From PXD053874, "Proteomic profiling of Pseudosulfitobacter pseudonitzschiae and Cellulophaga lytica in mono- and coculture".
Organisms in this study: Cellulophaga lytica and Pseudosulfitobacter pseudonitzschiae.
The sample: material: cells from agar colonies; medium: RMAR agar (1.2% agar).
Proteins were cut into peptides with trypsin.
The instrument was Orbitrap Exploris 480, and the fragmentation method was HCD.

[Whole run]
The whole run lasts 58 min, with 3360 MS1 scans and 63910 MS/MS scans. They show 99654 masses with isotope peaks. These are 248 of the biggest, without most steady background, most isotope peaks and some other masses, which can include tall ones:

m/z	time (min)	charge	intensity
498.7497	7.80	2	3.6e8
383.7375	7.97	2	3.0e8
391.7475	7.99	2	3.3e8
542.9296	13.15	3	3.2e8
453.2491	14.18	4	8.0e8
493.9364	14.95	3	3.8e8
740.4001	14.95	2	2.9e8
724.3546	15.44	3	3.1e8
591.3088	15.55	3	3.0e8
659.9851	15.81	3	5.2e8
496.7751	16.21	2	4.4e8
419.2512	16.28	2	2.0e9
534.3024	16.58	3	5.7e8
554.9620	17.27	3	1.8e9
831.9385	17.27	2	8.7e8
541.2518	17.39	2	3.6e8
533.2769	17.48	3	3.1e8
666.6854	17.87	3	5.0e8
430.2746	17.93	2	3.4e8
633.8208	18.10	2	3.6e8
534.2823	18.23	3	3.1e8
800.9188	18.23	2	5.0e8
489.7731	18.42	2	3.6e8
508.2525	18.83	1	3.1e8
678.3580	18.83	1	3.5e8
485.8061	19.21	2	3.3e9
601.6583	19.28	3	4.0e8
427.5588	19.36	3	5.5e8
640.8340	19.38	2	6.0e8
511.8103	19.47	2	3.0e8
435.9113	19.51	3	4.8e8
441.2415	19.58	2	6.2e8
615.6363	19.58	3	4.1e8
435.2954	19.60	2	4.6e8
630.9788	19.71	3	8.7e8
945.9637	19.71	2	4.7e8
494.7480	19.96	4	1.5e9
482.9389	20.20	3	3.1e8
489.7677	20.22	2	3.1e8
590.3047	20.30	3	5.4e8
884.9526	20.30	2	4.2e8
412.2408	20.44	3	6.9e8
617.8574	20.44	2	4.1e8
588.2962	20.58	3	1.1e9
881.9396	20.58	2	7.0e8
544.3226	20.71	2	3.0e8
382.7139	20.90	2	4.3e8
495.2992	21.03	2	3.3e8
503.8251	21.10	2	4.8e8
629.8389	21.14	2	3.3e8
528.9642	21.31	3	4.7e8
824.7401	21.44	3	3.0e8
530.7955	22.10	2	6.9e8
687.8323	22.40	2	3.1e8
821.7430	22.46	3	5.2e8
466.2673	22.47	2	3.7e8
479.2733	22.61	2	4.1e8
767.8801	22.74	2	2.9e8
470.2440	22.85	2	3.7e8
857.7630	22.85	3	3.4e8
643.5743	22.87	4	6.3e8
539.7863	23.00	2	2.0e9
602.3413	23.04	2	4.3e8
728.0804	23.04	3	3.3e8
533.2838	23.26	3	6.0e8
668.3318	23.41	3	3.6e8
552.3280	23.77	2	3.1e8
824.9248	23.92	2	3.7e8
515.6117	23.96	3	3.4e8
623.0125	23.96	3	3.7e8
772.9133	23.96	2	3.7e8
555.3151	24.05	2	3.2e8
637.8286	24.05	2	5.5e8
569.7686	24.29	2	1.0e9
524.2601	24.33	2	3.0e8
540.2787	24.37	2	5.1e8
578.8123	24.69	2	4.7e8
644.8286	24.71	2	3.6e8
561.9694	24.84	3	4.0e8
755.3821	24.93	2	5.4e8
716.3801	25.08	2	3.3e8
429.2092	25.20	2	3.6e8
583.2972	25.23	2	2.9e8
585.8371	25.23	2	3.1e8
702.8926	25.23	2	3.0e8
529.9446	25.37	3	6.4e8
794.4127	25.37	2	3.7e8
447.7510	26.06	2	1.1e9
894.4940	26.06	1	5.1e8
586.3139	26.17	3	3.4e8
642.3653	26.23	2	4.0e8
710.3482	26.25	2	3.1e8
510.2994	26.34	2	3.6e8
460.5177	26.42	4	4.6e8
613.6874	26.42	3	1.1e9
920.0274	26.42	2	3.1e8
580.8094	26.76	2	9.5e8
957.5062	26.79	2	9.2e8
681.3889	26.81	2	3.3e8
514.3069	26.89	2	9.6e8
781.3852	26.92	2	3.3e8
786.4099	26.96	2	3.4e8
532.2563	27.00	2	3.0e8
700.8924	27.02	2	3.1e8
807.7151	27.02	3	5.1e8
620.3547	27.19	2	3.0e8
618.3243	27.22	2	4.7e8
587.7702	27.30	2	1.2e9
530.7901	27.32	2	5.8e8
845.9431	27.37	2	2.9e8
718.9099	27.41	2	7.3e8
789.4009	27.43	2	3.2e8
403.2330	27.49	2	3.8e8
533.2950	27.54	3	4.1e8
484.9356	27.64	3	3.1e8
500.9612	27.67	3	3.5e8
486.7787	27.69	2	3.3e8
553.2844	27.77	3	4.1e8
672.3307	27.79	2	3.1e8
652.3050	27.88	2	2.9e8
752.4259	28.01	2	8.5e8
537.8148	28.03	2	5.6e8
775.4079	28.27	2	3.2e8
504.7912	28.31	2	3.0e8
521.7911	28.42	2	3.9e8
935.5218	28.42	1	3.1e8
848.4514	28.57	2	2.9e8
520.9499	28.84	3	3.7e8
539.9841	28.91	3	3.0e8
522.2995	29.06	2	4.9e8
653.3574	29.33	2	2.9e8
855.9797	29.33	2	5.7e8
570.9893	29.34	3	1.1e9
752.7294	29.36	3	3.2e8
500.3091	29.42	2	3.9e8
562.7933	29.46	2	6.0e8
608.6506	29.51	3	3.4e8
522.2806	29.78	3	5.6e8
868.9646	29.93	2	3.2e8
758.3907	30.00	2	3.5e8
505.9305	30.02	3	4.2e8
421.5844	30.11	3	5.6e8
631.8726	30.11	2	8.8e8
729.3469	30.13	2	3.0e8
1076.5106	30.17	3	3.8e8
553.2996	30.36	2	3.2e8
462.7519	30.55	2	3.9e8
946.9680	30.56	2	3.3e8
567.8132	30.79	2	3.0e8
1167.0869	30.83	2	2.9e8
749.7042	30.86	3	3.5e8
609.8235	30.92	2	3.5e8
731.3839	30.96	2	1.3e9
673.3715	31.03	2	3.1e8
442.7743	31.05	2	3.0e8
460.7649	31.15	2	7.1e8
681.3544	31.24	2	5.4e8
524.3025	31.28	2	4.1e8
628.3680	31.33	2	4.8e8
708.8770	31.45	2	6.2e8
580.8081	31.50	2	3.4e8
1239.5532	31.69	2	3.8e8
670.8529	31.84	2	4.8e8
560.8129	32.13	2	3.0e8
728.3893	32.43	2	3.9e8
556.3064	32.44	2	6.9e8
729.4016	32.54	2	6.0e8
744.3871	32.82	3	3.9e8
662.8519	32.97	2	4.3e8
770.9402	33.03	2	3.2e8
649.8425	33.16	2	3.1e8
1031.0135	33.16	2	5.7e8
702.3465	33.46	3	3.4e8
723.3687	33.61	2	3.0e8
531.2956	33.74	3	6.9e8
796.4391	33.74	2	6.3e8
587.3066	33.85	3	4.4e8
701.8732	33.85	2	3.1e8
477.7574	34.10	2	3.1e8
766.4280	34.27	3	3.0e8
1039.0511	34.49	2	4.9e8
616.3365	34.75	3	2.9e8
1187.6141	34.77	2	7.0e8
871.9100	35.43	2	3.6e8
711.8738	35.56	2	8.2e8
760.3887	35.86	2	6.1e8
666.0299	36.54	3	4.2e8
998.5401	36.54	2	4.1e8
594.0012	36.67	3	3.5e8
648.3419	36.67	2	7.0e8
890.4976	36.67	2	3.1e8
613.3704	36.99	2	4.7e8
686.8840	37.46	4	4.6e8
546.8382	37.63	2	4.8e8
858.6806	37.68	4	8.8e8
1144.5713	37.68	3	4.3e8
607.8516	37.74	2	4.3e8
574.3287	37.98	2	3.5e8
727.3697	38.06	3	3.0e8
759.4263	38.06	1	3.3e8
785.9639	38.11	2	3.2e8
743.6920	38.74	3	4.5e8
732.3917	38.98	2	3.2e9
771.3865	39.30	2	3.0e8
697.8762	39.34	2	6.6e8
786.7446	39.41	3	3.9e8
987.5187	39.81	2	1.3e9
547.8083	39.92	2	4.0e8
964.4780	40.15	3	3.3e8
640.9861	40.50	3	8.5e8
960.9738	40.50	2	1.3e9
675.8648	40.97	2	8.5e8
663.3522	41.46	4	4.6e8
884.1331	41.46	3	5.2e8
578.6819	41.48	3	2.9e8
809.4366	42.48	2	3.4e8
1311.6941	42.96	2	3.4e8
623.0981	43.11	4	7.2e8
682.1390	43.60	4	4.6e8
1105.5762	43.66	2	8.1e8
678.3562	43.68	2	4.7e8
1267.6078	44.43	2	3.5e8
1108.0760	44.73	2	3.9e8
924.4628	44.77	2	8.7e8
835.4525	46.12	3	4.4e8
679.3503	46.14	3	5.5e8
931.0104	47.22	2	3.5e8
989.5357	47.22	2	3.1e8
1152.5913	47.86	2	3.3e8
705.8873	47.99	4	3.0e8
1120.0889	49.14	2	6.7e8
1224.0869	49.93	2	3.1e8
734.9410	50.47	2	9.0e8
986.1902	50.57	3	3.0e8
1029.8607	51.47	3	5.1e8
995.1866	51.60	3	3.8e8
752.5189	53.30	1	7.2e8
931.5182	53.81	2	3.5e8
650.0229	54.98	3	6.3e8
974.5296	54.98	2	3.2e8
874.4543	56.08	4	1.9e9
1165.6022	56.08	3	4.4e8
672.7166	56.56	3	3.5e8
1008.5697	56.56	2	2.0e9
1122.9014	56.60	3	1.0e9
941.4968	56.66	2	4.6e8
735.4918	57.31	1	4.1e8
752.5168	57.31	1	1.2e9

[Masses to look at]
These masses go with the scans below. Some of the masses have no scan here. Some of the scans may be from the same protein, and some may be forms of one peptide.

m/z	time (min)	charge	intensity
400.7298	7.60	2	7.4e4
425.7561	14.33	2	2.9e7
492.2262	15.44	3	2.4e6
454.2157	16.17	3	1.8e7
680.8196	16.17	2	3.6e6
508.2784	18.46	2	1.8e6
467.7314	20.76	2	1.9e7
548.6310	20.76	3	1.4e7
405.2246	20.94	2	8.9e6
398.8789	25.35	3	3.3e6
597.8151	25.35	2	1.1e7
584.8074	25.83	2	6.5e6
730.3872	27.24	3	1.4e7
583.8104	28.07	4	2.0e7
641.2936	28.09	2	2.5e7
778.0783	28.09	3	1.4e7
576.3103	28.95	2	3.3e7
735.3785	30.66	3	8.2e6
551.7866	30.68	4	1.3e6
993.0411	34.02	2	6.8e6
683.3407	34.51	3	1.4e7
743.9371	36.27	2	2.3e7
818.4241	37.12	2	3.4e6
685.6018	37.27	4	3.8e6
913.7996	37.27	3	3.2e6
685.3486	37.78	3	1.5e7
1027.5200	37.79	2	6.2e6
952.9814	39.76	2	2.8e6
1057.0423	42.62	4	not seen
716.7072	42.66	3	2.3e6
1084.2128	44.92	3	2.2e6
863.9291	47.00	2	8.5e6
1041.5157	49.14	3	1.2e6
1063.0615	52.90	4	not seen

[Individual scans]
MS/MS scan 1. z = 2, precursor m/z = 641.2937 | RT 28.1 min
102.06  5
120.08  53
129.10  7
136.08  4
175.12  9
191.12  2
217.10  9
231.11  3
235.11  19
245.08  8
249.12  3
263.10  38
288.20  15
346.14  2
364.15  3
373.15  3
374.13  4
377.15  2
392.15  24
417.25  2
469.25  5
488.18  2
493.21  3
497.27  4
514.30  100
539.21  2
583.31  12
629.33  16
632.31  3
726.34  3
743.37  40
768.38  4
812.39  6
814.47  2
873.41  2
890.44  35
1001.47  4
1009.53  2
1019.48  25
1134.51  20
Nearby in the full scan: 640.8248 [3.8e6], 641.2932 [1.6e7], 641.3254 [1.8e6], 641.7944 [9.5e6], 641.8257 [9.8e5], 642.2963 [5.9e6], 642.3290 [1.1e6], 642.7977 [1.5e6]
Leading candidate: SFMGEDTPEIR, fair, 65%
From: 4-formylbenzenesulfonate dehydrogenase TsaC1/TsaC2 (tsaC1, A0A221K4J5, Pseudosulfitobacter pseudonitzschiae), if the peptide is right
Assigned peaks:
- 102.06: immonium E
- 120.08: immonium F
- 175.12: y1+
- 217.10: b2-H2O+
- 235.11: b2+
- 245.08: internal-ED
- 288.20: y2+
- 417.25: y3+
- 497.27: y4-NH3+
- 514.30: y4+

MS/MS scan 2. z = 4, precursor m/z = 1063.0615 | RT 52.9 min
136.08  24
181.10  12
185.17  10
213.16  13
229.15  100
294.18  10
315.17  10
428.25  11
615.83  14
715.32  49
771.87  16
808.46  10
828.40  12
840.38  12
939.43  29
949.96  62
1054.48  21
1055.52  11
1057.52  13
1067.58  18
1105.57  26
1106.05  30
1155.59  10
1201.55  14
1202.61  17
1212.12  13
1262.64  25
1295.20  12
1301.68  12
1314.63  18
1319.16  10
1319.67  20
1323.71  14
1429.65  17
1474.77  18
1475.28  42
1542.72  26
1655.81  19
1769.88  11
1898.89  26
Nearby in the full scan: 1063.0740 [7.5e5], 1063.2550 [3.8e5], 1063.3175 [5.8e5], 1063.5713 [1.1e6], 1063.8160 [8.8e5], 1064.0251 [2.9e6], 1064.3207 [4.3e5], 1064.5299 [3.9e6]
Leading candidate: VILGNTLNGANYAPTILTNVTEDMPVFKEETFGPVAAITK, tentative, 60%
From: Succinate-semialdehyde dehydrogenase (NAD(P)(+)) (Celly_1583, F0RA63), if the peptide is right
Assigned peaks:
- 136.08: immonium Y
- 185.17: a2+
- 213.16: b2+
- 315.17: internal-TNV
- 428.25: internal-LTNV
- 808.46: b8-NH3+
- 1067.58: b11+
- 1105.57: y20++
- 1212.12: y22++
- 1262.64: y12+
- 1301.68: b13+
- 1319.16: y24++
- 1319.67: y24++ M+1
- 1474.77: y27++
- 1475.28: y27++ M+1
- 1769.88: y33++

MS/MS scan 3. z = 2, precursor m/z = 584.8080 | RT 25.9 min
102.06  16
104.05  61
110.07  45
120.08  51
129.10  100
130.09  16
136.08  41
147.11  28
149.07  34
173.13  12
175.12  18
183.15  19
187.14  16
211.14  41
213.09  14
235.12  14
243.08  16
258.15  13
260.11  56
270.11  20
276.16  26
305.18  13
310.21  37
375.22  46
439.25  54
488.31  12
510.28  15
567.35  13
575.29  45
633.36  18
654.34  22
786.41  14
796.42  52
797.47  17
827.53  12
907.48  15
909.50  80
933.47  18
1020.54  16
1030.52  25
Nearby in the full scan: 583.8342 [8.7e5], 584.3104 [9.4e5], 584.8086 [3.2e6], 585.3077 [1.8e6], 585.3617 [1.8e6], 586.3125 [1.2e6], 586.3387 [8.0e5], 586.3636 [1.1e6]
Leading candidate: MQLYNTLSAK, firm, 99%
From: tRNA uridine(34) hydroxylase (trhO, F0RHX9)
Assigned peaks:
- 104.05: immonium M
- 129.10: y1-H2O+
- 130.09: y1-NH3+
- 136.08: immonium Y
- 147.11: y1+
- 243.08: b2-NH3+
- 260.11: b2+
- 305.18: y3+
- 510.28: y9-H2O++
- 633.36: y6+
- 796.42: y7+
- 909.50: y8+
- 1020.54: y9-NH3+

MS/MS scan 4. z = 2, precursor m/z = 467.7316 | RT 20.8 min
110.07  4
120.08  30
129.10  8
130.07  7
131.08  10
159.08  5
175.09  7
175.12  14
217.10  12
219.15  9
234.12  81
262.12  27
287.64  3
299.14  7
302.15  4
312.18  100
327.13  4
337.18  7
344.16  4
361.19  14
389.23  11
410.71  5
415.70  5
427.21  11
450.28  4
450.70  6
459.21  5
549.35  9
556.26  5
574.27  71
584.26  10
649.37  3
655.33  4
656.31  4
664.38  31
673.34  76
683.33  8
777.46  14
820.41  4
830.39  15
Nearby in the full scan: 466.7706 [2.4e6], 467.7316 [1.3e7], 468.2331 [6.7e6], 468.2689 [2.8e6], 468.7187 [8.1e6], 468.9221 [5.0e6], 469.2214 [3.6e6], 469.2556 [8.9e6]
Leading candidate: NFVFDHR, firm, 99%
From: tRNA uridine(34) hydroxylase (trhO, F0RHX9)
Assigned peaks:
- 110.07: immonium H
- 120.08: immonium F
- 175.12: y1+
- 234.12: a2+
- 262.12: b2+
- 287.64: y4++
- 312.18: y2+
- 337.18: y5++
- 344.16: b3-NH3+
- 361.19: b3+
- 410.71: y6++
- 427.21: y3+
- 459.21: parent-NH3++
- 556.26: y4-H2O+
- 574.27: y4+
- 655.33: y5-H2O+
- 656.31: y5-NH3+
- 673.34: y5+
- 820.41: y6+
Likely also present: SAIDVFRK, charge 2, m/z 468.27; its peaks: b2+ 159.08, y3+ 450.28, y4+ 549.35, y5+ 664.38, y6+ 777.46

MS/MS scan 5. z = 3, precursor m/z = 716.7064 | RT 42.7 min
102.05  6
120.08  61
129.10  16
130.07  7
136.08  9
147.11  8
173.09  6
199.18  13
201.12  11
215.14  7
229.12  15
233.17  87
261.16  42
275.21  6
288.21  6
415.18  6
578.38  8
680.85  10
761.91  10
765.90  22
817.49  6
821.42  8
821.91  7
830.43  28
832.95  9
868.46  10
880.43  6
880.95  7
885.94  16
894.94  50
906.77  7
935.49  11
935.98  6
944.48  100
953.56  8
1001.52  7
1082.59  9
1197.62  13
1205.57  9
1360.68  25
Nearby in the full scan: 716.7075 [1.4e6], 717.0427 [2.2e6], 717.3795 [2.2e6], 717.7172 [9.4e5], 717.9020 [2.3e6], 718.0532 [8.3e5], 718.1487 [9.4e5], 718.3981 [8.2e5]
Leading candidate: FIVEEGIYDEFLDRFKK, firm, 99%
From: Succinate-semialdehyde dehydrogenase (NAD(P)(+)) (Celly_1583, F0RA63)
Assigned peaks:
- 102.05: immonium E
- 120.08: immonium F
- 129.10: y1-H2O+
- 136.08: immonium Y
- 147.11: y1+
- 201.12: internal-VE-CO
- 229.12: internal-VE
- 233.17: a2+
- 261.16: b2+
- 275.21: y2+
- 578.38: y4+
- 680.85: y10++
- 765.90: y12++
- 821.42: y13-H2O++
- 821.91: y13-NH3++
- 830.43: y13++
- 885.94: y14-H2O++
- 894.94: y14++
- 935.49: y15-H2O++
- 935.98: y15-NH3++
- 944.48: y15++
- 953.56: y7+
- 1001.52: b16++
- 1082.59: y8+
- 1197.62: y9+
- 1360.68: y10+

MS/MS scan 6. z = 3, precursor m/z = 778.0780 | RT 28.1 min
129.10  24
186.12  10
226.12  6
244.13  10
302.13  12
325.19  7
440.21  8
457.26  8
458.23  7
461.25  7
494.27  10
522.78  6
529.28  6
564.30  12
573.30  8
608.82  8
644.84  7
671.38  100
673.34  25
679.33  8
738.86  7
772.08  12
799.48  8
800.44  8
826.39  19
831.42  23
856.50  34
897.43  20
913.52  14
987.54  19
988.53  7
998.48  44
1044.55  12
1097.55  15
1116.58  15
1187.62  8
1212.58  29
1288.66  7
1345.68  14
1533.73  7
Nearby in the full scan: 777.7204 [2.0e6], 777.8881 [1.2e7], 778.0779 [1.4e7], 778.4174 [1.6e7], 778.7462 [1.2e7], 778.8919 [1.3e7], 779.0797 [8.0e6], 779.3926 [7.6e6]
Leading candidate: KREDLSALMTAEMGKPIAQSR, firm, 99%
From: Succinate-semialdehyde dehydrogenase (NAD(P)(+)) (Celly_1583, F0RA63)
Assigned peaks:
- 186.12: internal-GK
- 302.13: internal-TAE
- 457.26: b8++
- 461.25: y4+
- 494.27: y9++
- 522.78: b9++
- 529.28: b4+
- 564.30: b10-H2O++
- 573.30: b10++
- 608.82: b11++
- 644.84: y12++
- 671.38: y6+
- 673.34: b12++
- 738.86: b13++
- 772.08: parent-H2O+++
- 799.48: y7+
- 831.42: b15++
- 856.50: y8+
- 913.52: b8+
- 987.54: y9+
- 1044.55: b9+
- 1116.58: y10+
- 1187.62: y11+
- 1288.66: y12+
- 1345.68: b12+
- 1533.73: b14+
Likely also present: GVSVDVTAFDTQSTK, charge 2, m/z 777.89; its peaks: b3+ 244.13, b5+ 458.23, y6+ 679.33, y7+ 826.39, y8+ 897.43, y9+ 998.48, y10+ 1097.55, y11+ 1212.58

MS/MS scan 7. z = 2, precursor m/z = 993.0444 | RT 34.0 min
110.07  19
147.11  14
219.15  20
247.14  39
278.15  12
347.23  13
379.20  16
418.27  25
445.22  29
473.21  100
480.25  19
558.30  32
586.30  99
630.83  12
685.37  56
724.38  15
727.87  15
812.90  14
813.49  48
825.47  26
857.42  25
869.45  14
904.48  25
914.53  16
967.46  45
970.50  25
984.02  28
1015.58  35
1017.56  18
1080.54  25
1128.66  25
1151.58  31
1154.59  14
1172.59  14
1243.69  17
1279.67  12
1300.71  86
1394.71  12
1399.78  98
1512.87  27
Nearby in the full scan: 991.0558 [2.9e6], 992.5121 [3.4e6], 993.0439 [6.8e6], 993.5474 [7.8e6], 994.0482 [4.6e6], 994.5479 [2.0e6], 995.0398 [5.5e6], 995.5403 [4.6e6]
Leading candidate: unknown

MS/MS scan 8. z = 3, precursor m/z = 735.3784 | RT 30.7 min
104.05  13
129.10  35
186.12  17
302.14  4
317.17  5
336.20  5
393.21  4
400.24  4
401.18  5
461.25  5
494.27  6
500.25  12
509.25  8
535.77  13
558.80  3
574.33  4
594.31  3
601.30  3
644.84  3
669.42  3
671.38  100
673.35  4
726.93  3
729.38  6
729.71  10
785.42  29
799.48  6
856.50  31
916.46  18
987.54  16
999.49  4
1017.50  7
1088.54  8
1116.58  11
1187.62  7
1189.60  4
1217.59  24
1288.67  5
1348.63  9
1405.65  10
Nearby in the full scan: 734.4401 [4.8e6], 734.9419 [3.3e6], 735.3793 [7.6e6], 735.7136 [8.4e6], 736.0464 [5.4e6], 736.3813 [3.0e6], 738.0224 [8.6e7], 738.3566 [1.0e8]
Relative to scan 6, this peptide measures about 128.10 Da lighter. Recurring here: scan 6's y7+, y8+, y9+, y9++, y10+, y11+, y12+ and y12++. Shifted by that mass, divided by the ion's charge: scan 6's b4+ to 401.18 (b3+ here), b8+ to 785.42 (b7+ here), b8++ to 393.21 (b7++ here), b9+ to 916.46 (b8+ here), b10++ to 509.25 (b9++ here).
Leading candidate: REDLSALMTAEMGKPIAQSR, firm, 99%
From: Succinate-semialdehyde dehydrogenase (NAD(P)(+)) (Celly_1583, F0RA63)
Assigned peaks:
- 104.05: immonium M
- 186.12: internal-GK
- 302.14: internal-TAE
- 317.17: internal-MGK
- 336.20: y6++
- 393.21: b7++
- 400.24: y7++
- 401.18: b3+
- 461.25: y4+
- 494.27: y9++
- 500.25: b9-H2O++
- 509.25: b9++
- 535.77: b10-H2O++
- 558.80: y10++
- 574.33: y5+
- 594.31: y11++
- 601.30: b5+
- 644.84: y12++
- 671.38: y6+
- 729.38: parent-H2O+++
- 729.71: parent-NH3+++
- 785.42: b7+
- 799.48: y7+
- 856.50: y8+
- 916.46: b8+
- 987.54: y9+
- 999.49: b9-H2O+
- 1017.50: b9+
- 1088.54: b10+
- 1116.58: y10+
- 1187.62: y11+
- 1189.60: a11+
- 1217.59: b11+
- 1288.67: y12+
- 1348.63: b12+
- 1405.65: b13+

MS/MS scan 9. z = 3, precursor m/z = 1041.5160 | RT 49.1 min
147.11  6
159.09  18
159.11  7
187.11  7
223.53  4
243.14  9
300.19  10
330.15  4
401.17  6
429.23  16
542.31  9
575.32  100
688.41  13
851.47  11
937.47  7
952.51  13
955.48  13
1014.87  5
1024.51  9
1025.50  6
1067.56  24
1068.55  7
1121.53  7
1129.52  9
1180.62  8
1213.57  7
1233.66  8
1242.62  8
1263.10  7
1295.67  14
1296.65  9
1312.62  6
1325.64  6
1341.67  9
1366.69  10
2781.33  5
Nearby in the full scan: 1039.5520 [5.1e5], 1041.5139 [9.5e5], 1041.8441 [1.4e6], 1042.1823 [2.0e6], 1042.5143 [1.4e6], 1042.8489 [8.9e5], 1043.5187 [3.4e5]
Leading candidate: SVLELGGNNAC[+71.0371]IVWDNADLDTYIPTMVK, good, 90%
From: Succinate-semialdehyde dehydrogenase (NAD(P)(+)) (Celly_1583, F0RA63)
Assigned peaks:
- 147.11: y1+
- 159.09: immonium W
- 159.11: a2+
- 187.11: b2+
- 243.14: internal-LE
- 300.19: b3+
- 330.15: internal-PTM
- 429.23: b4+
- 542.31: b5+
- 575.32: y5+
- 688.41: y6+
- 851.47: y7+
- 937.47: b10-H2O+
- 952.51: y8+
- 955.48: b10+
- 1067.56: y9+
- 1129.52: b11+
- 1180.62: y10+
- 1242.62: b12+
- 1295.67: y11+
- 1341.67: b13+
- 1366.69: y12+

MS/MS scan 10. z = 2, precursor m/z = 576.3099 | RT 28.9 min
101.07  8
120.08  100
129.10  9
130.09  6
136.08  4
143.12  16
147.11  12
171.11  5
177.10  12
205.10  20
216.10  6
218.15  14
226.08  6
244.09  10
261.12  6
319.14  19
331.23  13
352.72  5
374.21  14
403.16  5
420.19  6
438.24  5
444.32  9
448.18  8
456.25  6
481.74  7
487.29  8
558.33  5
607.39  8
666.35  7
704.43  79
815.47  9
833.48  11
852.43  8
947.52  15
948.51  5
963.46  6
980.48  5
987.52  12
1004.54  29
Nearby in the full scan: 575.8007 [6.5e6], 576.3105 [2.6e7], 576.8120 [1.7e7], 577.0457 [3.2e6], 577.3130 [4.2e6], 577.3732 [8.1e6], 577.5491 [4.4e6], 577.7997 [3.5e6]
Leading candidate: unidentified

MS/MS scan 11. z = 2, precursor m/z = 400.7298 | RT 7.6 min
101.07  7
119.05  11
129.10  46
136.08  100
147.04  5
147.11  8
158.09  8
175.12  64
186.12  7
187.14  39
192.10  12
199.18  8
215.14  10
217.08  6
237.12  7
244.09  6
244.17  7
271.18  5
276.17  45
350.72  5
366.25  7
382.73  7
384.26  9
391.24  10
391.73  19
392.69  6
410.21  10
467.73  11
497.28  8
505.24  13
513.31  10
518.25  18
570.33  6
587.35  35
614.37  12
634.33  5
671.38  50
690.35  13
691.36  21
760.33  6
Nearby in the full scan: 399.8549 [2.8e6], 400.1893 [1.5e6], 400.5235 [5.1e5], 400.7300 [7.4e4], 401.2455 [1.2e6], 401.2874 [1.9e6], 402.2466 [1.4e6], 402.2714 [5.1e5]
Leading candidate: no peptide assigned

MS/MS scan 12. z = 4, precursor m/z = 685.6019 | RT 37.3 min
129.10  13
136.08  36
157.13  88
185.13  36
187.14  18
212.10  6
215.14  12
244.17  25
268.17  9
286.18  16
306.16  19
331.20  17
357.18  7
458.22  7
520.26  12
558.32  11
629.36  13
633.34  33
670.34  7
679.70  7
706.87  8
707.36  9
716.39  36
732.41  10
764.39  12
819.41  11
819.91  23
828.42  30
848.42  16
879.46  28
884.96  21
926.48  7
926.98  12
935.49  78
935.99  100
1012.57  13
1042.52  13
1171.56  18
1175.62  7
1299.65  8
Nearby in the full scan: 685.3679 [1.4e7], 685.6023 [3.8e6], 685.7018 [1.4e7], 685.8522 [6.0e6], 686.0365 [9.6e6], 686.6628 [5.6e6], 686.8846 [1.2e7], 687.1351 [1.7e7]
Leading candidate: GVHVNAEKFNELIEDPNTVLVDMR, tentative, 60%
From: tRNA uridine(34) hydroxylase (trhO, F0RHX9), if the peptide is right
Assigned peaks:
- 129.10: a2+
- 306.16: y2+
- 520.26: y4+
- 633.34: y5+
- 732.41: y6+
- 848.42: b15++
Likely also present: AITLQDLKEYYSANISPK, charge 3, m/z 685.37; its peaks: b2+ 185.13, y2+ 244.17, b3+ 286.18, y3+ 331.20, y5+ 558.32, y6+ 629.36, y7+ 716.39, y8+ 879.46, b9+ 1012.57, y9+ 1042.52, y10+ 1171.56, b10+ 1175.62, y11+ 1299.65

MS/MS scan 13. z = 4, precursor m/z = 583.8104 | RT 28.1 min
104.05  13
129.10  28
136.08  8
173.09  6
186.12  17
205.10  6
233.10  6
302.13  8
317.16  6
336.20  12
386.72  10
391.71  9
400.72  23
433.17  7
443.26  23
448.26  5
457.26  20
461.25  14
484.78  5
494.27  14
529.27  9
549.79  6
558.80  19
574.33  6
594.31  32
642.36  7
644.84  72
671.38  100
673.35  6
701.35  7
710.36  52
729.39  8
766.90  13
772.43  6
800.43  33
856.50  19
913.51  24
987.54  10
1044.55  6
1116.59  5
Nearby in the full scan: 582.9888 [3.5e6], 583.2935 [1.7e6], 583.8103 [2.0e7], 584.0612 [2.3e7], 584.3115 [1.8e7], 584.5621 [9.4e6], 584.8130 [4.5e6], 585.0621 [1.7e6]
The same neutral mass as scan 6, in a different charge state and at about the same time. Recurring here: scan 6's b9+, y4+, y6+, y8+, y9+, y9++, y10+ and y12++.
Leading candidate: KREDLSALMTAEMGKPIAQSR, firm, 99%
From: Succinate-semialdehyde dehydrogenase (NAD(P)(+)) (Celly_1583, F0RA63)
Assigned peaks:
- 104.05: immonium M
- 173.09: internal-TA
- 186.12: internal-GK
- 205.10: internal-MT-CO
- 233.10: internal-MT
- 302.13: internal-TAE
- 317.16: internal-MGK
- 336.20: y6++
- 391.71: b7-H2O++
- 400.72: b7++
- 433.17: internal-MTAE
- 448.26: b8-H2O++
- 457.26: b8++
- 461.25: y4+
- 494.27: y9++
- 529.27: b4+
- 549.79: y10-H2O++
- 558.80: y10++
- 574.33: y5+
- 594.31: y11++
- 642.36: b5+
- 644.84: y12++
- 671.38: y6+
- 701.35: y13-H2O++
- 710.36: y13++
- 729.39: b6+
- 766.90: y14++
- 772.43: a7+
- 800.43: b7+
- 856.50: y8+
- 913.51: b8+
- 987.54: y9+
- 1044.55: b9+
- 1116.59: y10+

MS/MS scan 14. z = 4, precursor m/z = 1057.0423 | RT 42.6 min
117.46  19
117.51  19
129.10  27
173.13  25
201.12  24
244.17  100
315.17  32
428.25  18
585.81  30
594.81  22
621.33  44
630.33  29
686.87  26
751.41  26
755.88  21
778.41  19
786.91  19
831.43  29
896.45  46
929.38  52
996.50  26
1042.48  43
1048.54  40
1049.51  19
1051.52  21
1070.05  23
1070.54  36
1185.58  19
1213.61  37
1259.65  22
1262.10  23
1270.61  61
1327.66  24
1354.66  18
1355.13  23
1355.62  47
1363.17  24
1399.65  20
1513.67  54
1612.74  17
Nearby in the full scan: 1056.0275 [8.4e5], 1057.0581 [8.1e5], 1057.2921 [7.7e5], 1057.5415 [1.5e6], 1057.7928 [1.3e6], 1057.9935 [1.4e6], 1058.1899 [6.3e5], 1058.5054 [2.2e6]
Leading candidate: unassigned

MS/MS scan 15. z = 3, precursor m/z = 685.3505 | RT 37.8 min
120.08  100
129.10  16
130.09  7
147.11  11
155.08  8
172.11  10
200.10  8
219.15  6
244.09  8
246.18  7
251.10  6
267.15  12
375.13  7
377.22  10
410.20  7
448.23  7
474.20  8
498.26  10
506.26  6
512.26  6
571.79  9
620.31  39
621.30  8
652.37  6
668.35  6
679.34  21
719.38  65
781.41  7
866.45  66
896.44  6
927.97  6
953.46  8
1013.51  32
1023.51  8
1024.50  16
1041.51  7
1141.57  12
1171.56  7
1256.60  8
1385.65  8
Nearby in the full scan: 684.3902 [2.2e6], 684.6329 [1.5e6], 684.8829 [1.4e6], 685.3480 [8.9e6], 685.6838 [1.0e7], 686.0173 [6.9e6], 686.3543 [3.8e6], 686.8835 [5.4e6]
Leading candidate: QAIDKIEDGAFFVNEMVK, firm, 99%
From: Succinate-semialdehyde dehydrogenase (NAD(P)(+)) (Celly_1583, F0RA63)
Assigned peaks:
- 120.08: immonium F
- 129.10: y1-H2O+
- 130.09: y1-NH3+
- 147.11: y1+
- 172.11: a2+
- 200.10: b2+
- 244.09: internal-NE
- 246.18: y2+
- 375.13: internal-NEM
- 377.22: y3+
- 410.20: b4-H2O+
- 448.23: b8-H2O++
- 474.20: internal-VNEM
- 506.26: y4+
- 512.26: b10-H2O++
- 620.31: y5+
- 652.37: b6-NH3+
- 679.34: parent-H2O+++
- 719.38: y6+
- 781.41: b7-NH3+
- 866.45: y7+
- 896.44: b8-NH3+
- 927.97: y16++
- 953.46: b9-NH3+
- 1013.51: y8+
- 1023.51: b10-H2O+
- 1024.50: b10-NH3+
- 1041.51: b10+
- 1141.57: y10+
- 1171.56: b11-NH3+
- 1256.60: y11+
- 1385.65: y12+

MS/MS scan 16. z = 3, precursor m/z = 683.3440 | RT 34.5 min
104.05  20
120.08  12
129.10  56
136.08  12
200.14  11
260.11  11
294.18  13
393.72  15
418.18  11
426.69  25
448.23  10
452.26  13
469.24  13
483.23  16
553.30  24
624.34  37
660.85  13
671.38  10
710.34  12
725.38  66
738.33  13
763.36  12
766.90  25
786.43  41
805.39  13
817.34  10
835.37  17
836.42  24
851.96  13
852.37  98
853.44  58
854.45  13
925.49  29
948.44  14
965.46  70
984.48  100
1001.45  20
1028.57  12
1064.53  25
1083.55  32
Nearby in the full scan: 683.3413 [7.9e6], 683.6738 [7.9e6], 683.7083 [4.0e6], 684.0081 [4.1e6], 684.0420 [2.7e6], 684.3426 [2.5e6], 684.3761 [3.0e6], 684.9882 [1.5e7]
Leading candidate: EDLSALMTAEMGKPIAQSR, tentative, 55%; YREQLDKIGFSFDWSR picked at isotope +1, speculative, 15%
More than one peptide fits the precursor and some of the fragments.
From: Succinate-semialdehyde dehydrogenase (NAD(P)(+)) (Celly_1583, F0RA63), if the peptide is right
Assigned peaks for the leading candidate:
- 104.05: immonium M
- 671.38: y6+
- 766.90: y14++

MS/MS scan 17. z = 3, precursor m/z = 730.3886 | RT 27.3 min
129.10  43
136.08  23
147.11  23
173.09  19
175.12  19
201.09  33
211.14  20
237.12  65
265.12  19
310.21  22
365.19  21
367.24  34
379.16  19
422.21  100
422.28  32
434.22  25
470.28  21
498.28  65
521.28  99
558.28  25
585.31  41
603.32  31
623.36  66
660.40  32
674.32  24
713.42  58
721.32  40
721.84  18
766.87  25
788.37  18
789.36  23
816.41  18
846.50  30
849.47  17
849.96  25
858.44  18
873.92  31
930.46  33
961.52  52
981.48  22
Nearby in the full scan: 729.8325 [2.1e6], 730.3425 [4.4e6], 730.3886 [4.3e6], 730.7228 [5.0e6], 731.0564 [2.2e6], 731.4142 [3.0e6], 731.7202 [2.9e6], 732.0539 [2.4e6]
Leading candidate: TYNLHTKQEIDSVLLTGEK, firm, 99%
From: Succinate-semialdehyde dehydrogenase (NAD(P)(+)) (Celly_1583, F0RA63)
Assigned peaks:
- 129.10: y1-H2O+
- 136.08: immonium Y
- 147.11: y1+
- 237.12: a2+
- 265.12: b2+
- 379.16: b3+
- 434.22: y4+
- 558.28: b9++
- 660.40: y6+
- 846.50: y8+
- 849.47: y15++
- 858.44: b7+
- 961.52: y9+

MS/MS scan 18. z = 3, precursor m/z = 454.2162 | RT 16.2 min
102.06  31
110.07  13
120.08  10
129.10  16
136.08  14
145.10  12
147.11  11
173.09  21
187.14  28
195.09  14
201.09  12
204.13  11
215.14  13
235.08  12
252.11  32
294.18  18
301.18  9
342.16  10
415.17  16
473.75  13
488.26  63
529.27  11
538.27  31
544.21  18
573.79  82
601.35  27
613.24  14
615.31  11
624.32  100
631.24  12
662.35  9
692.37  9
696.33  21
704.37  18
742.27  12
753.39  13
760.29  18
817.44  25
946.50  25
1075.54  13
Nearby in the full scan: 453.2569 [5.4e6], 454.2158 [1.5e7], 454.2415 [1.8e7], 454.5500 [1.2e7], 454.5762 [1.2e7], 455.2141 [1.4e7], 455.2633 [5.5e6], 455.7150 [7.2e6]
Leading candidate: NHYESEIGHFK, firm, 99%
From: tRNA uridine(34) hydroxylase (trhO, F0RHX9)
Assigned peaks:
- 102.06: immonium E
- 110.07: immonium H
- 120.08: immonium F
- 129.10: y1-H2O+
- 136.08: immonium Y
- 147.11: y1+
- 235.08: b2-NH3+
- 252.11: b2+
- 294.18: y2+
- 301.18: y5++
- 342.16: internal-GHF
- 415.17: b3+
- 488.26: y4+
- 544.21: b4+
- 601.35: y5+
- 613.24: b5-H2O+
- 631.24: b5+
- 742.27: b6-H2O+
- 760.29: b6+

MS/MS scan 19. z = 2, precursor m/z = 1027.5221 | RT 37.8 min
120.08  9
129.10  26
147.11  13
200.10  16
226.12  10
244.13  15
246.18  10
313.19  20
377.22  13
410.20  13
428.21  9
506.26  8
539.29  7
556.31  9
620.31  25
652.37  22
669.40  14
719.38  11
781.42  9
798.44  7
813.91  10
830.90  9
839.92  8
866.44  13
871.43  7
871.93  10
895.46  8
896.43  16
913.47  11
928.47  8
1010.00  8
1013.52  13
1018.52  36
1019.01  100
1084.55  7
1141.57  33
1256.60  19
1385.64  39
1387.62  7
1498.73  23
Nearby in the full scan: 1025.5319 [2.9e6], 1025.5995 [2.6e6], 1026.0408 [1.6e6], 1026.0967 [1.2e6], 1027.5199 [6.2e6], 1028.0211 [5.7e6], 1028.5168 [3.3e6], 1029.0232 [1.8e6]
The same neutral mass as scan 15, in a different charge state and at about the same time. Shared peaks include that scan's y4+, y5+, y6+, y7+, y8+, y10+, y11+ and y12+.
Leading candidate: QAIDKIEDGAFFVNEMVK, firm, 99%
From: Succinate-semialdehyde dehydrogenase (NAD(P)(+)) (Celly_1583, F0RA63)
Assigned peaks:
- 120.08: immonium F
- 129.10: y1-H2O+
- 147.11: y1+
- 200.10: b2+
- 244.13: internal-DK
- 246.18: y2+
- 313.19: b3+
- 377.22: y3+
- 410.20: b4-H2O+
- 428.21: b4+
- 506.26: y4+
- 556.31: b5+
- 620.31: y5+
- 652.37: b6-NH3+
- 669.40: b6+
- 719.38: y6+
- 781.42: b7-NH3+
- 798.44: b7+
- 813.91: y14++
- 830.90: b15-NH3++
- 866.44: y7+
- 871.43: y15++
- 871.93: y15++ M+1
- 895.46: b8-H2O+
- 896.43: b8-NH3+
- 913.47: b8+
- 1013.52: y8+
- 1018.52: parent-H2O++
- 1019.01: parent-NH3++
- 1084.55: y9+
- 1141.57: y10+
- 1256.60: y11+
- 1385.64: y12+
- 1498.73: y13+

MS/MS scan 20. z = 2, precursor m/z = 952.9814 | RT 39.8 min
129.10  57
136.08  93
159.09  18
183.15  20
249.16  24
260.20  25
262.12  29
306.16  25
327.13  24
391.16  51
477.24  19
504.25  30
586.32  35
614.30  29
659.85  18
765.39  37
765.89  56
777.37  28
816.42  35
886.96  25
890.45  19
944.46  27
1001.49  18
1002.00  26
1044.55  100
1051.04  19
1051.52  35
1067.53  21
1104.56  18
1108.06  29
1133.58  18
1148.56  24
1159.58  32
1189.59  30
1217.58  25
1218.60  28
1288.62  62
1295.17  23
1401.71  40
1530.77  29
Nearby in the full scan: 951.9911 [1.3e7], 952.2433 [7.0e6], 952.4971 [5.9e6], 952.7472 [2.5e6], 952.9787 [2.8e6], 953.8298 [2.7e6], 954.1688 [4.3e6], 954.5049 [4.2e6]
Leading candidate: FNELIEDPNTVLVDMR, good, 90%
From: tRNA uridine(34) hydroxylase (trhO, F0RHX9)
Assigned peaks:
- 262.12: b2+
- 306.16: y2+
- 327.13: internal-DPN
- 391.16: b3+
- 504.25: b4+
- 944.46: parent-NH3++
- 1044.55: y9+
- 1159.58: y10+
- 1288.62: y11+
- 1401.71: y12+

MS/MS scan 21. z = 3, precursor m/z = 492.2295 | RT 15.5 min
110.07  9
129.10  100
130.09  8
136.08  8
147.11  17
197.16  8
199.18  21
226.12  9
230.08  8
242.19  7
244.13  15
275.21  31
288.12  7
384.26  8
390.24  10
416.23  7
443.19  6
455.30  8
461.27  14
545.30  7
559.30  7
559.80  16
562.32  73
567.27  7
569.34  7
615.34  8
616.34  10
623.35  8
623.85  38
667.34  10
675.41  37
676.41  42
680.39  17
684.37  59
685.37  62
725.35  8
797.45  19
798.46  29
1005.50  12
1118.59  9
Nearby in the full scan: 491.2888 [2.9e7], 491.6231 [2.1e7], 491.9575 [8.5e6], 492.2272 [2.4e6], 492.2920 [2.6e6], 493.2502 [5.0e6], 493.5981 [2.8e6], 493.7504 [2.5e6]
Leading candidate: NHYESEIGHFKN, tentative, 60%
From: tRNA uridine(34) hydroxylase (trhO, F0RHX9), if the peptide is right
Assigned peaks:
- 110.07: immonium H
- 136.08: immonium Y
- 244.13: y2-NH3+

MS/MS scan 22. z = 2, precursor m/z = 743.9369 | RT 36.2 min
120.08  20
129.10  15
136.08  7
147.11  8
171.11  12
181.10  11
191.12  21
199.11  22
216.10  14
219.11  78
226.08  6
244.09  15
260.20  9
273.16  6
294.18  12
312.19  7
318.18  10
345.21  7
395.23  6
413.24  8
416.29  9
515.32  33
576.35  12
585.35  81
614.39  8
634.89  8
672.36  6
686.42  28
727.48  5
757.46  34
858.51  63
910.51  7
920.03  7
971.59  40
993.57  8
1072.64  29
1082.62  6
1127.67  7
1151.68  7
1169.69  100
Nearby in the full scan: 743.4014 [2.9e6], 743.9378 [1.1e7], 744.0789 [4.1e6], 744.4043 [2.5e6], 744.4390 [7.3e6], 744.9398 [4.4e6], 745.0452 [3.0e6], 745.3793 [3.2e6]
Leading candidate: FAVPTLTAGNVGVLK, firm, 99%
From: Succinate-semialdehyde dehydrogenase (NAD(P)(+)) (Celly_1583, F0RA63)
Assigned peaks:
- 120.08: immonium F
- 129.10: y1-H2O+
- 147.11: y1+
- 171.11: internal-AV
- 181.10: internal-PT-H2O
- 191.12: a2+
- 199.11: internal-PT
- 219.11: b2+
- 260.20: y2+
- 294.18: internal-PTL-H2O
- 312.19: internal-PTL
- 318.18: b3+
- 413.24: internal-PTLT
- 416.29: y4+
- 576.35: y12-H2O++
- 585.35: y12++
- 634.89: y13++
- 686.42: y7+
- 757.46: y8+
- 858.51: y9+
- 971.59: y10+
- 1072.64: y11+
- 1151.68: y12-H2O+
- 1169.69: y12+

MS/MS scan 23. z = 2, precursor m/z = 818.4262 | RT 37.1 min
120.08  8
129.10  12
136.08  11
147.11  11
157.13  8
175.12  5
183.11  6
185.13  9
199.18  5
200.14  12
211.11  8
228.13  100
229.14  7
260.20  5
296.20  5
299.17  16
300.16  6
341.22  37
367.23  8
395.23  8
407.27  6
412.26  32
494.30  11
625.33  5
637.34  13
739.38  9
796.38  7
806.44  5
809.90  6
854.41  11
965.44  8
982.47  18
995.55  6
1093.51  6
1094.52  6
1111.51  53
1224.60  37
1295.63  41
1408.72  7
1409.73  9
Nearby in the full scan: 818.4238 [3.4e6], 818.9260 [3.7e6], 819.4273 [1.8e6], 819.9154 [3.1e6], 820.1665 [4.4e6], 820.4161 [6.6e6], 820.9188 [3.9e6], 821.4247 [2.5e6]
Leading candidate: LNIAIEQDNMSFLK, firm, 99%
From: tRNA uridine(34) hydroxylase (trhO, F0RHX9)
Assigned peaks:
- 120.08: immonium F
- 129.10: y1-H2O+
- 147.11: y1+
- 157.13: internal-IA-CO
- 185.13: internal-IA
- 200.14: a2+
- 211.11: b2-NH3+
- 228.13: b2+
- 260.20: y2+
- 299.17: internal-NIA
- 341.22: b3+
- 395.23: b4-NH3+
- 407.27: y3+
- 412.26: b4+
- 494.30: y4+
- 625.33: y5+
- 739.38: y6+
- 854.41: y7+
- 965.44: y8-NH3+
- 982.47: y8+
- 1111.51: y9+
- 1224.60: y10+
- 1295.63: y11+
- 1408.72: y12+
- 1409.73: y12+ M+1

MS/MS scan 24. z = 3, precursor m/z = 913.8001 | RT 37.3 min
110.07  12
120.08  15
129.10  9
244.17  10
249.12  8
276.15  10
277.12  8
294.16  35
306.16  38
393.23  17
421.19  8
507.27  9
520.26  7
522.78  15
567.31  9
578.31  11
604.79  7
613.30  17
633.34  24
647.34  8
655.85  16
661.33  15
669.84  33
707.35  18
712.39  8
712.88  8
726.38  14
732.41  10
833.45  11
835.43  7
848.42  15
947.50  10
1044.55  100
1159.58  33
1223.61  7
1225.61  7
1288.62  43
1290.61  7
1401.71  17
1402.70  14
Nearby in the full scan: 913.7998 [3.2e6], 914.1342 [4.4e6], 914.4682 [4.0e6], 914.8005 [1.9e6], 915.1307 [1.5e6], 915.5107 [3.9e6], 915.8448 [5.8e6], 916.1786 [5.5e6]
Compared with scan 20, the neutral mass is about 834.43 Da heavier. Shared peaks include that scan's y2+, y9+, y10+, y11+ and y12+. Moved by the same mass: scan 20's b3+ to 1225.61 (b11+ here).
Leading candidate: GVHVNAEKFNELIEDPNTVLVDMR, firm, 99%
From: tRNA uridine(34) hydroxylase (trhO, F0RHX9)
Assigned peaks:
- 110.07: immonium H
- 120.08: immonium F
- 129.10: a2+
- 276.15: b3-H2O+
- 294.16: b3+
- 306.16: y2+
- 393.23: b4+
- 421.19: y3+
- 507.27: b5+
- 520.26: y4+
- 522.78: y9++
- 578.31: b6+
- 604.79: b11-NH3++
- 613.30: b11++
- 633.34: y5+
- 661.33: b12-NH3++
- 669.84: b12++
- 707.35: b7+
- 726.38: b13++
- 732.41: y6+
- 833.45: y7+
- 848.42: b15++
- 947.50: y8+
- 1044.55: y9+
- 1159.58: y10+
- 1225.61: b11+
- 1288.62: y11+
- 1401.71: y12+

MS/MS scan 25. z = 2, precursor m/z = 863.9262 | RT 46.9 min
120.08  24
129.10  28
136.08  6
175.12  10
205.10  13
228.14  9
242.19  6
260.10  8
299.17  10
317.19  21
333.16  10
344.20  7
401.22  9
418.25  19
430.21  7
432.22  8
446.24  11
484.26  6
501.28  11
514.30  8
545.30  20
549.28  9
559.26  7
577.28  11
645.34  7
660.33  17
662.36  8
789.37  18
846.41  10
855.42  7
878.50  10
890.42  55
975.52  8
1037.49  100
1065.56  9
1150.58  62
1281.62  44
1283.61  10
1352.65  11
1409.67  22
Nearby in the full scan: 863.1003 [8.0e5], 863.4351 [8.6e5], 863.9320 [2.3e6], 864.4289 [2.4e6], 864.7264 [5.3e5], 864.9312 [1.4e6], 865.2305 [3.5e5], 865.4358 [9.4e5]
Leading candidate: FGLGAMLFTEDIDAAR, firm, 99%
From: Succinate-semialdehyde dehydrogenase (NAD(P)(+)) (Celly_1583, F0RA63)
Assigned peaks:
- 120.08: immonium F
- 175.12: y1+
- 205.10: b2+
- 228.14: internal-GLG
- 260.10: internal-GAM
- 299.17: internal-GLGA
- 317.19: y3+
- 418.25: a5+
- 432.22: y4+
- 446.24: b5+
- 545.30: y5+
- 549.28: a6+
- 577.28: b6+
- 660.33: y6+
- 789.37: y7+
- 855.42: parent-NH3++
- 890.42: y8+
- 1037.49: y9+
- 1150.58: y10+
- 1281.62: y11+
- 1352.65: y12+
- 1409.67: y13+

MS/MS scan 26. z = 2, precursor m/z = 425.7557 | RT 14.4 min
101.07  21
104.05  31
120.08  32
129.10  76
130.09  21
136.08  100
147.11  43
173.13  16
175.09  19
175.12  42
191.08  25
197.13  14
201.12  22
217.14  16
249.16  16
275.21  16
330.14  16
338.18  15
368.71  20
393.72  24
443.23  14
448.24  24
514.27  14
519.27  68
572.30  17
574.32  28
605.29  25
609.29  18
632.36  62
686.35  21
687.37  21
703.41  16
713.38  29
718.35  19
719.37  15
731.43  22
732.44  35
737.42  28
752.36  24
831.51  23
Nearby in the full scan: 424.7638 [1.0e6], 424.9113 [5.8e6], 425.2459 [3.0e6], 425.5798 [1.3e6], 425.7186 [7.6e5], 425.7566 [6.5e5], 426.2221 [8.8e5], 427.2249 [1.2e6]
Leading candidate: unidentified

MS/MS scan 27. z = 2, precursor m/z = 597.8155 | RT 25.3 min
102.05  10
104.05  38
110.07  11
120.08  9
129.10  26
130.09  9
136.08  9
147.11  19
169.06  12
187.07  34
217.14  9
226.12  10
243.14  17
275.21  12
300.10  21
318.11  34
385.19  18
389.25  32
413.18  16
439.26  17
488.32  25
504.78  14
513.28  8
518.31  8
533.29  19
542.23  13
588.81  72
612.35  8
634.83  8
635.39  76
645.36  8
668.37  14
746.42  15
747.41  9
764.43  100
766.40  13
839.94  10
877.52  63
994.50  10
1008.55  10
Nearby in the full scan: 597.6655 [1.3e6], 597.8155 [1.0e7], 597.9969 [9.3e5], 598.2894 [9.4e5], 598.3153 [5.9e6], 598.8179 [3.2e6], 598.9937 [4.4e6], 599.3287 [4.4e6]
Leading candidate: EGMLEFVNKK, firm, 99%
From: Succinate-semialdehyde dehydrogenase (NAD(P)(+)) (Celly_1583, F0RA63)
Assigned peaks:
- 102.05: a1+
- 104.05: immonium M
- 120.08: immonium F
- 129.10: y1-H2O+
- 130.09: y1-NH3+
- 147.11: y1+
- 169.06: b2-H2O+
- 187.07: b2+
- 275.21: y2+
- 300.10: b3-H2O+
- 318.11: b3+
- 389.25: y3+
- 413.18: b4-H2O+
- 439.26: y7++
- 488.32: y4+
- 504.78: y8++
- 533.29: y9++
- 542.23: b5-H2O+
- 588.81: parent-H2O++
- 635.39: y5+
- 746.42: y6-H2O+
- 764.43: y6+
- 877.52: y7+
- 1008.55: y8+

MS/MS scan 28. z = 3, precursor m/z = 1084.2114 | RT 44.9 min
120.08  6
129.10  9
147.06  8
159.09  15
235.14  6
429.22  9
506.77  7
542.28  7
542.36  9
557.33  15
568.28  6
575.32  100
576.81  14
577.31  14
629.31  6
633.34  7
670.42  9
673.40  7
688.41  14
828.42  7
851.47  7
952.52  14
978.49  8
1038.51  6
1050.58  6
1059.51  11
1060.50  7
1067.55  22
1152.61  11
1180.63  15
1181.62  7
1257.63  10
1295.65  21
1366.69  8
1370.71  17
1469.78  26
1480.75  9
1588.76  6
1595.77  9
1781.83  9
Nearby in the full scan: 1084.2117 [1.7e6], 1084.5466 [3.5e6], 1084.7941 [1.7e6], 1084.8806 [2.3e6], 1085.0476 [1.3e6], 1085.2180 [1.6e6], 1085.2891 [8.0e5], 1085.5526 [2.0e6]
Against scan 9, the neutral mass is about 128.09 Da heavier. Recurring here: that scan's y5+, y6+, y7+, y8+, y9+, y10+, y11+ and y12+. Moved by the same mass: scan 9's b4+ to 557.33 (b5+ here), b11+ to 1257.63 (b12+ here), b12+ to 1370.71 (b13+ here), b13+ to 1469.78 (b14+ here).
Leading candidate: KSVLELGGNNAC[+71.0371]IVWDNADLDTYIPTMVK, good, 90%
From: Succinate-semialdehyde dehydrogenase (NAD(P)(+)) (Celly_1583, F0RA63)
Assigned peaks:
- 129.10: y1-H2O+
- 159.09: immonium W
- 429.22: internal-PTMV
- 506.77: b10++
- 542.28: b11++
- 557.33: b5+
- 575.32: y5+
- 629.31: b12++
- 670.42: b6+
- 688.41: y6+
- 828.42: b15++
- 851.47: y7+
- 952.52: y8+
- 978.49: b18++
- 1067.55: y9+
- 1180.63: y10+
- 1257.63: b12+
- 1295.65: y11+
- 1366.69: y12+
- 1370.71: b13+
- 1469.78: b14+
- 1480.75: y13+
- 1595.77: y14+
- 1781.83: y15+

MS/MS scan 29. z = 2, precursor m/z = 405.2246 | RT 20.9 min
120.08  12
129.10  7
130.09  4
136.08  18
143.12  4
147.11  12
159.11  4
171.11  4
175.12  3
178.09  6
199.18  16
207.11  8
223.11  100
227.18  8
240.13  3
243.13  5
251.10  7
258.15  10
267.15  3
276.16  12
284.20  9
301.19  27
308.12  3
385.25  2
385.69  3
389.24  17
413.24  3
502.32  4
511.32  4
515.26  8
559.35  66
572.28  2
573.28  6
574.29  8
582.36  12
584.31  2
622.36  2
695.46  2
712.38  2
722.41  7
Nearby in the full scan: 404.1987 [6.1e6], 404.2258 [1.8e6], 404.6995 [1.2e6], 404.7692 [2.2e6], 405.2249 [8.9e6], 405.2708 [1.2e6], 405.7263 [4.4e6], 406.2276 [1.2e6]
Leading candidate: SIALYDK, tentative, 50%
From: Carbamoyl phosphate synthase large chain (carB, A0A221K2R7, Pseudosulfitobacter pseudonitzschiae), if the peptide is right
Assigned peaks:
- 129.10: y1-H2O+
- 130.09: y1-NH3+
- 136.08: immonium Y
- 147.11: y1+
- 385.25: b4+
- 722.41: y6+

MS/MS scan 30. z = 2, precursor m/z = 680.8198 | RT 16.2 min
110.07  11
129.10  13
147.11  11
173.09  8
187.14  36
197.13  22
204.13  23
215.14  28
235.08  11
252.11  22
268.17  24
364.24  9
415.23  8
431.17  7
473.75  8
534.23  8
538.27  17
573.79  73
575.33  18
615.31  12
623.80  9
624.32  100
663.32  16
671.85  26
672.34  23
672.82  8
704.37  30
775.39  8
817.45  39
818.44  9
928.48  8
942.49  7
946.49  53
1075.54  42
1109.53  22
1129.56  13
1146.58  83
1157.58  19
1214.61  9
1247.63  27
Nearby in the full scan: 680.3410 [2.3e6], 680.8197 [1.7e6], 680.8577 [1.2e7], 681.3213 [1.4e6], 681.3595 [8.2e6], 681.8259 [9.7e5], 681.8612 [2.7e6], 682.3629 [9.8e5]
Leading candidate: NHYESEIGHFK, good, 90%
From: tRNA uridine(34) hydroxylase (trhO, F0RHX9)
Assigned peaks:
- 110.07: immonium H
- 129.10: y1-H2O+
- 147.11: y1+
- 235.08: b2-NH3+
- 252.11: b2+
- 534.23: b9++
- 623.80: y10++
- 1109.53: y9+
Likely also present: ITAEELERSQGK, charge 2, m/z 680.86; its peaks: y2+ 204.13, b2+ 215.14, y5+ 575.33, y6+ 704.37, y7+ 817.45, b8+ 942.49, y8+ 946.49, y9+ 1075.54, y10+ 1146.58, b10+ 1157.58, b11+ 1214.61, y11+ 1247.63

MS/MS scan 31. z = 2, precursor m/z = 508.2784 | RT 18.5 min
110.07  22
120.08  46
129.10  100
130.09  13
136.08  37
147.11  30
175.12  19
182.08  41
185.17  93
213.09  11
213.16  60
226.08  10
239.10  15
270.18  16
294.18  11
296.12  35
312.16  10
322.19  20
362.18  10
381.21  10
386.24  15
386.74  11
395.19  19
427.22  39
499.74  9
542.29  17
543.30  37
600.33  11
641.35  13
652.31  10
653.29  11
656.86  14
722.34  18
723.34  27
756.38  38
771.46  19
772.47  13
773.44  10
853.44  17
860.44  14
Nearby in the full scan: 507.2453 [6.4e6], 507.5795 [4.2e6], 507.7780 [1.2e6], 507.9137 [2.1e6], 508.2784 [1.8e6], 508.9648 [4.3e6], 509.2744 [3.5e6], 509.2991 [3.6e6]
Leading candidate: unknown

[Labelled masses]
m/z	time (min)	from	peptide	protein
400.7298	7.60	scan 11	unknown	-
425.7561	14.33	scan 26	unknown	-
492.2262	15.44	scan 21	NHYESEIGHFKN (uncertain)	trhO, if the peptide is right
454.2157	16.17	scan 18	NHYESEIGHFK	trhO
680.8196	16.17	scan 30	NHYESEIGHFK	trhO
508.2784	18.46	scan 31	unknown	-
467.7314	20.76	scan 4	NFVFDHR	trhO
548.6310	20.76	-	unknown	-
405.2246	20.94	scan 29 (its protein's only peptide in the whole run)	SIALYDK (uncertain)	carB, if the peptide is right (rests on one peptide)
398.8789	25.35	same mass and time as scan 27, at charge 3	EGMLEFVNKK	Succinate-semialdehyde dehydrogenase (NAD(P)(+)) (F0RA63)
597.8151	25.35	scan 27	EGMLEFVNKK	Succinate-semialdehyde dehydrogenase (NAD(P)(+)) (F0RA63)
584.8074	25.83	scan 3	MQLYNTLSAK	trhO
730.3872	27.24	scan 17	TYNLHTKQEIDSVLLTGEK	Succinate-semialdehyde dehydrogenase (NAD(P)(+)) (F0RA63)
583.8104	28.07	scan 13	KREDLSALMTAEMGKPIAQSR	Succinate-semialdehyde dehydrogenase (NAD(P)(+)) (F0RA63)
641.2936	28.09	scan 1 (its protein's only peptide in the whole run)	SFMGEDTPEIR (uncertain)	tsaC1, if the peptide is right (rests on one peptide)
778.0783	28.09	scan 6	KREDLSALMTAEMGKPIAQSR	Succinate-semialdehyde dehydrogenase (NAD(P)(+)) (F0RA63)
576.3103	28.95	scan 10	unknown	-
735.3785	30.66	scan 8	REDLSALMTAEMGKPIAQSR	Succinate-semialdehyde dehydrogenase (NAD(P)(+)) (F0RA63)
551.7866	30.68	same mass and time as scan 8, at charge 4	REDLSALMTAEMGKPIAQSR	Succinate-semialdehyde dehydrogenase (NAD(P)(+)) (F0RA63)
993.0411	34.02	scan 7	unknown	-
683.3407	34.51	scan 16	EDLSALMTAEMGKPIAQSR (uncertain)	Succinate-semialdehyde dehydrogenase (NAD(P)(+)) (F0RA63), if the peptide is right
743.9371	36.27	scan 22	FAVPTLTAGNVGVLK	Succinate-semialdehyde dehydrogenase (NAD(P)(+)) (F0RA63)
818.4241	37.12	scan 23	LNIAIEQDNMSFLK	trhO
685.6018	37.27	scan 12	GVHVNAEKFNELIEDPNTVLVDMR (uncertain)	trhO, if the peptide is right
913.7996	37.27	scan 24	GVHVNAEKFNELIEDPNTVLVDMR	trhO
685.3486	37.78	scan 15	QAIDKIEDGAFFVNEMVK	Succinate-semialdehyde dehydrogenase (NAD(P)(+)) (F0RA63)
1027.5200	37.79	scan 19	QAIDKIEDGAFFVNEMVK	Succinate-semialdehyde dehydrogenase (NAD(P)(+)) (F0RA63)
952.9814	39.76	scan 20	FNELIEDPNTVLVDMR	trhO
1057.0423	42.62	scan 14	unknown	-
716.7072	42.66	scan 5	FIVEEGIYDEFLDRFKK	Succinate-semialdehyde dehydrogenase (NAD(P)(+)) (F0RA63)
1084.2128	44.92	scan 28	KSVLELGGNNAC[+71.0371]IVWDNADLDTYIPTMVK	Succinate-semialdehyde dehydrogenase (NAD(P)(+)) (F0RA63)
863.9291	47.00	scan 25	FGLGAMLFTEDIDAAR	Succinate-semialdehyde dehydrogenase (NAD(P)(+)) (F0RA63)
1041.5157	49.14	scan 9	SVLELGGNNAC[+71.0371]IVWDNADLDTYIPTMVK	Succinate-semialdehyde dehydrogenase (NAD(P)(+)) (F0RA63)
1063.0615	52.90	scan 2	VILGNTLNGANYAPTILTNVTEDMPVFKEETFGPVAAITK (uncertain)	Succinate-semialdehyde dehydrogenase (NAD(P)(+)) (F0RA63), if the peptide is right

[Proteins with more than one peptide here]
- Scans 3, 4, 18, 20, 23, 24 and 30: 6 peptides of tRNA uridine(34) hydroxylase (trhO, F0RHX9). These scans cover residues 1-10, 93-106, 131-165 and 247-253 of its 343 residues. Scans 12 and 21 may belong here too.
- Scans 5, 6, 8, 9, 13, 15, 17, 19, 22, 25, 27 and 28: 10 peptides of Succinate-semialdehyde dehydrogenase (NAD(P)(+)) (Celly_1583, F0RA63). These scans cover residues 18-36, 63-83, 142-156, 226-254, 270-286, 384-417 and 439-448 of its 453 residues. Scans 2 and 16 may belong here too.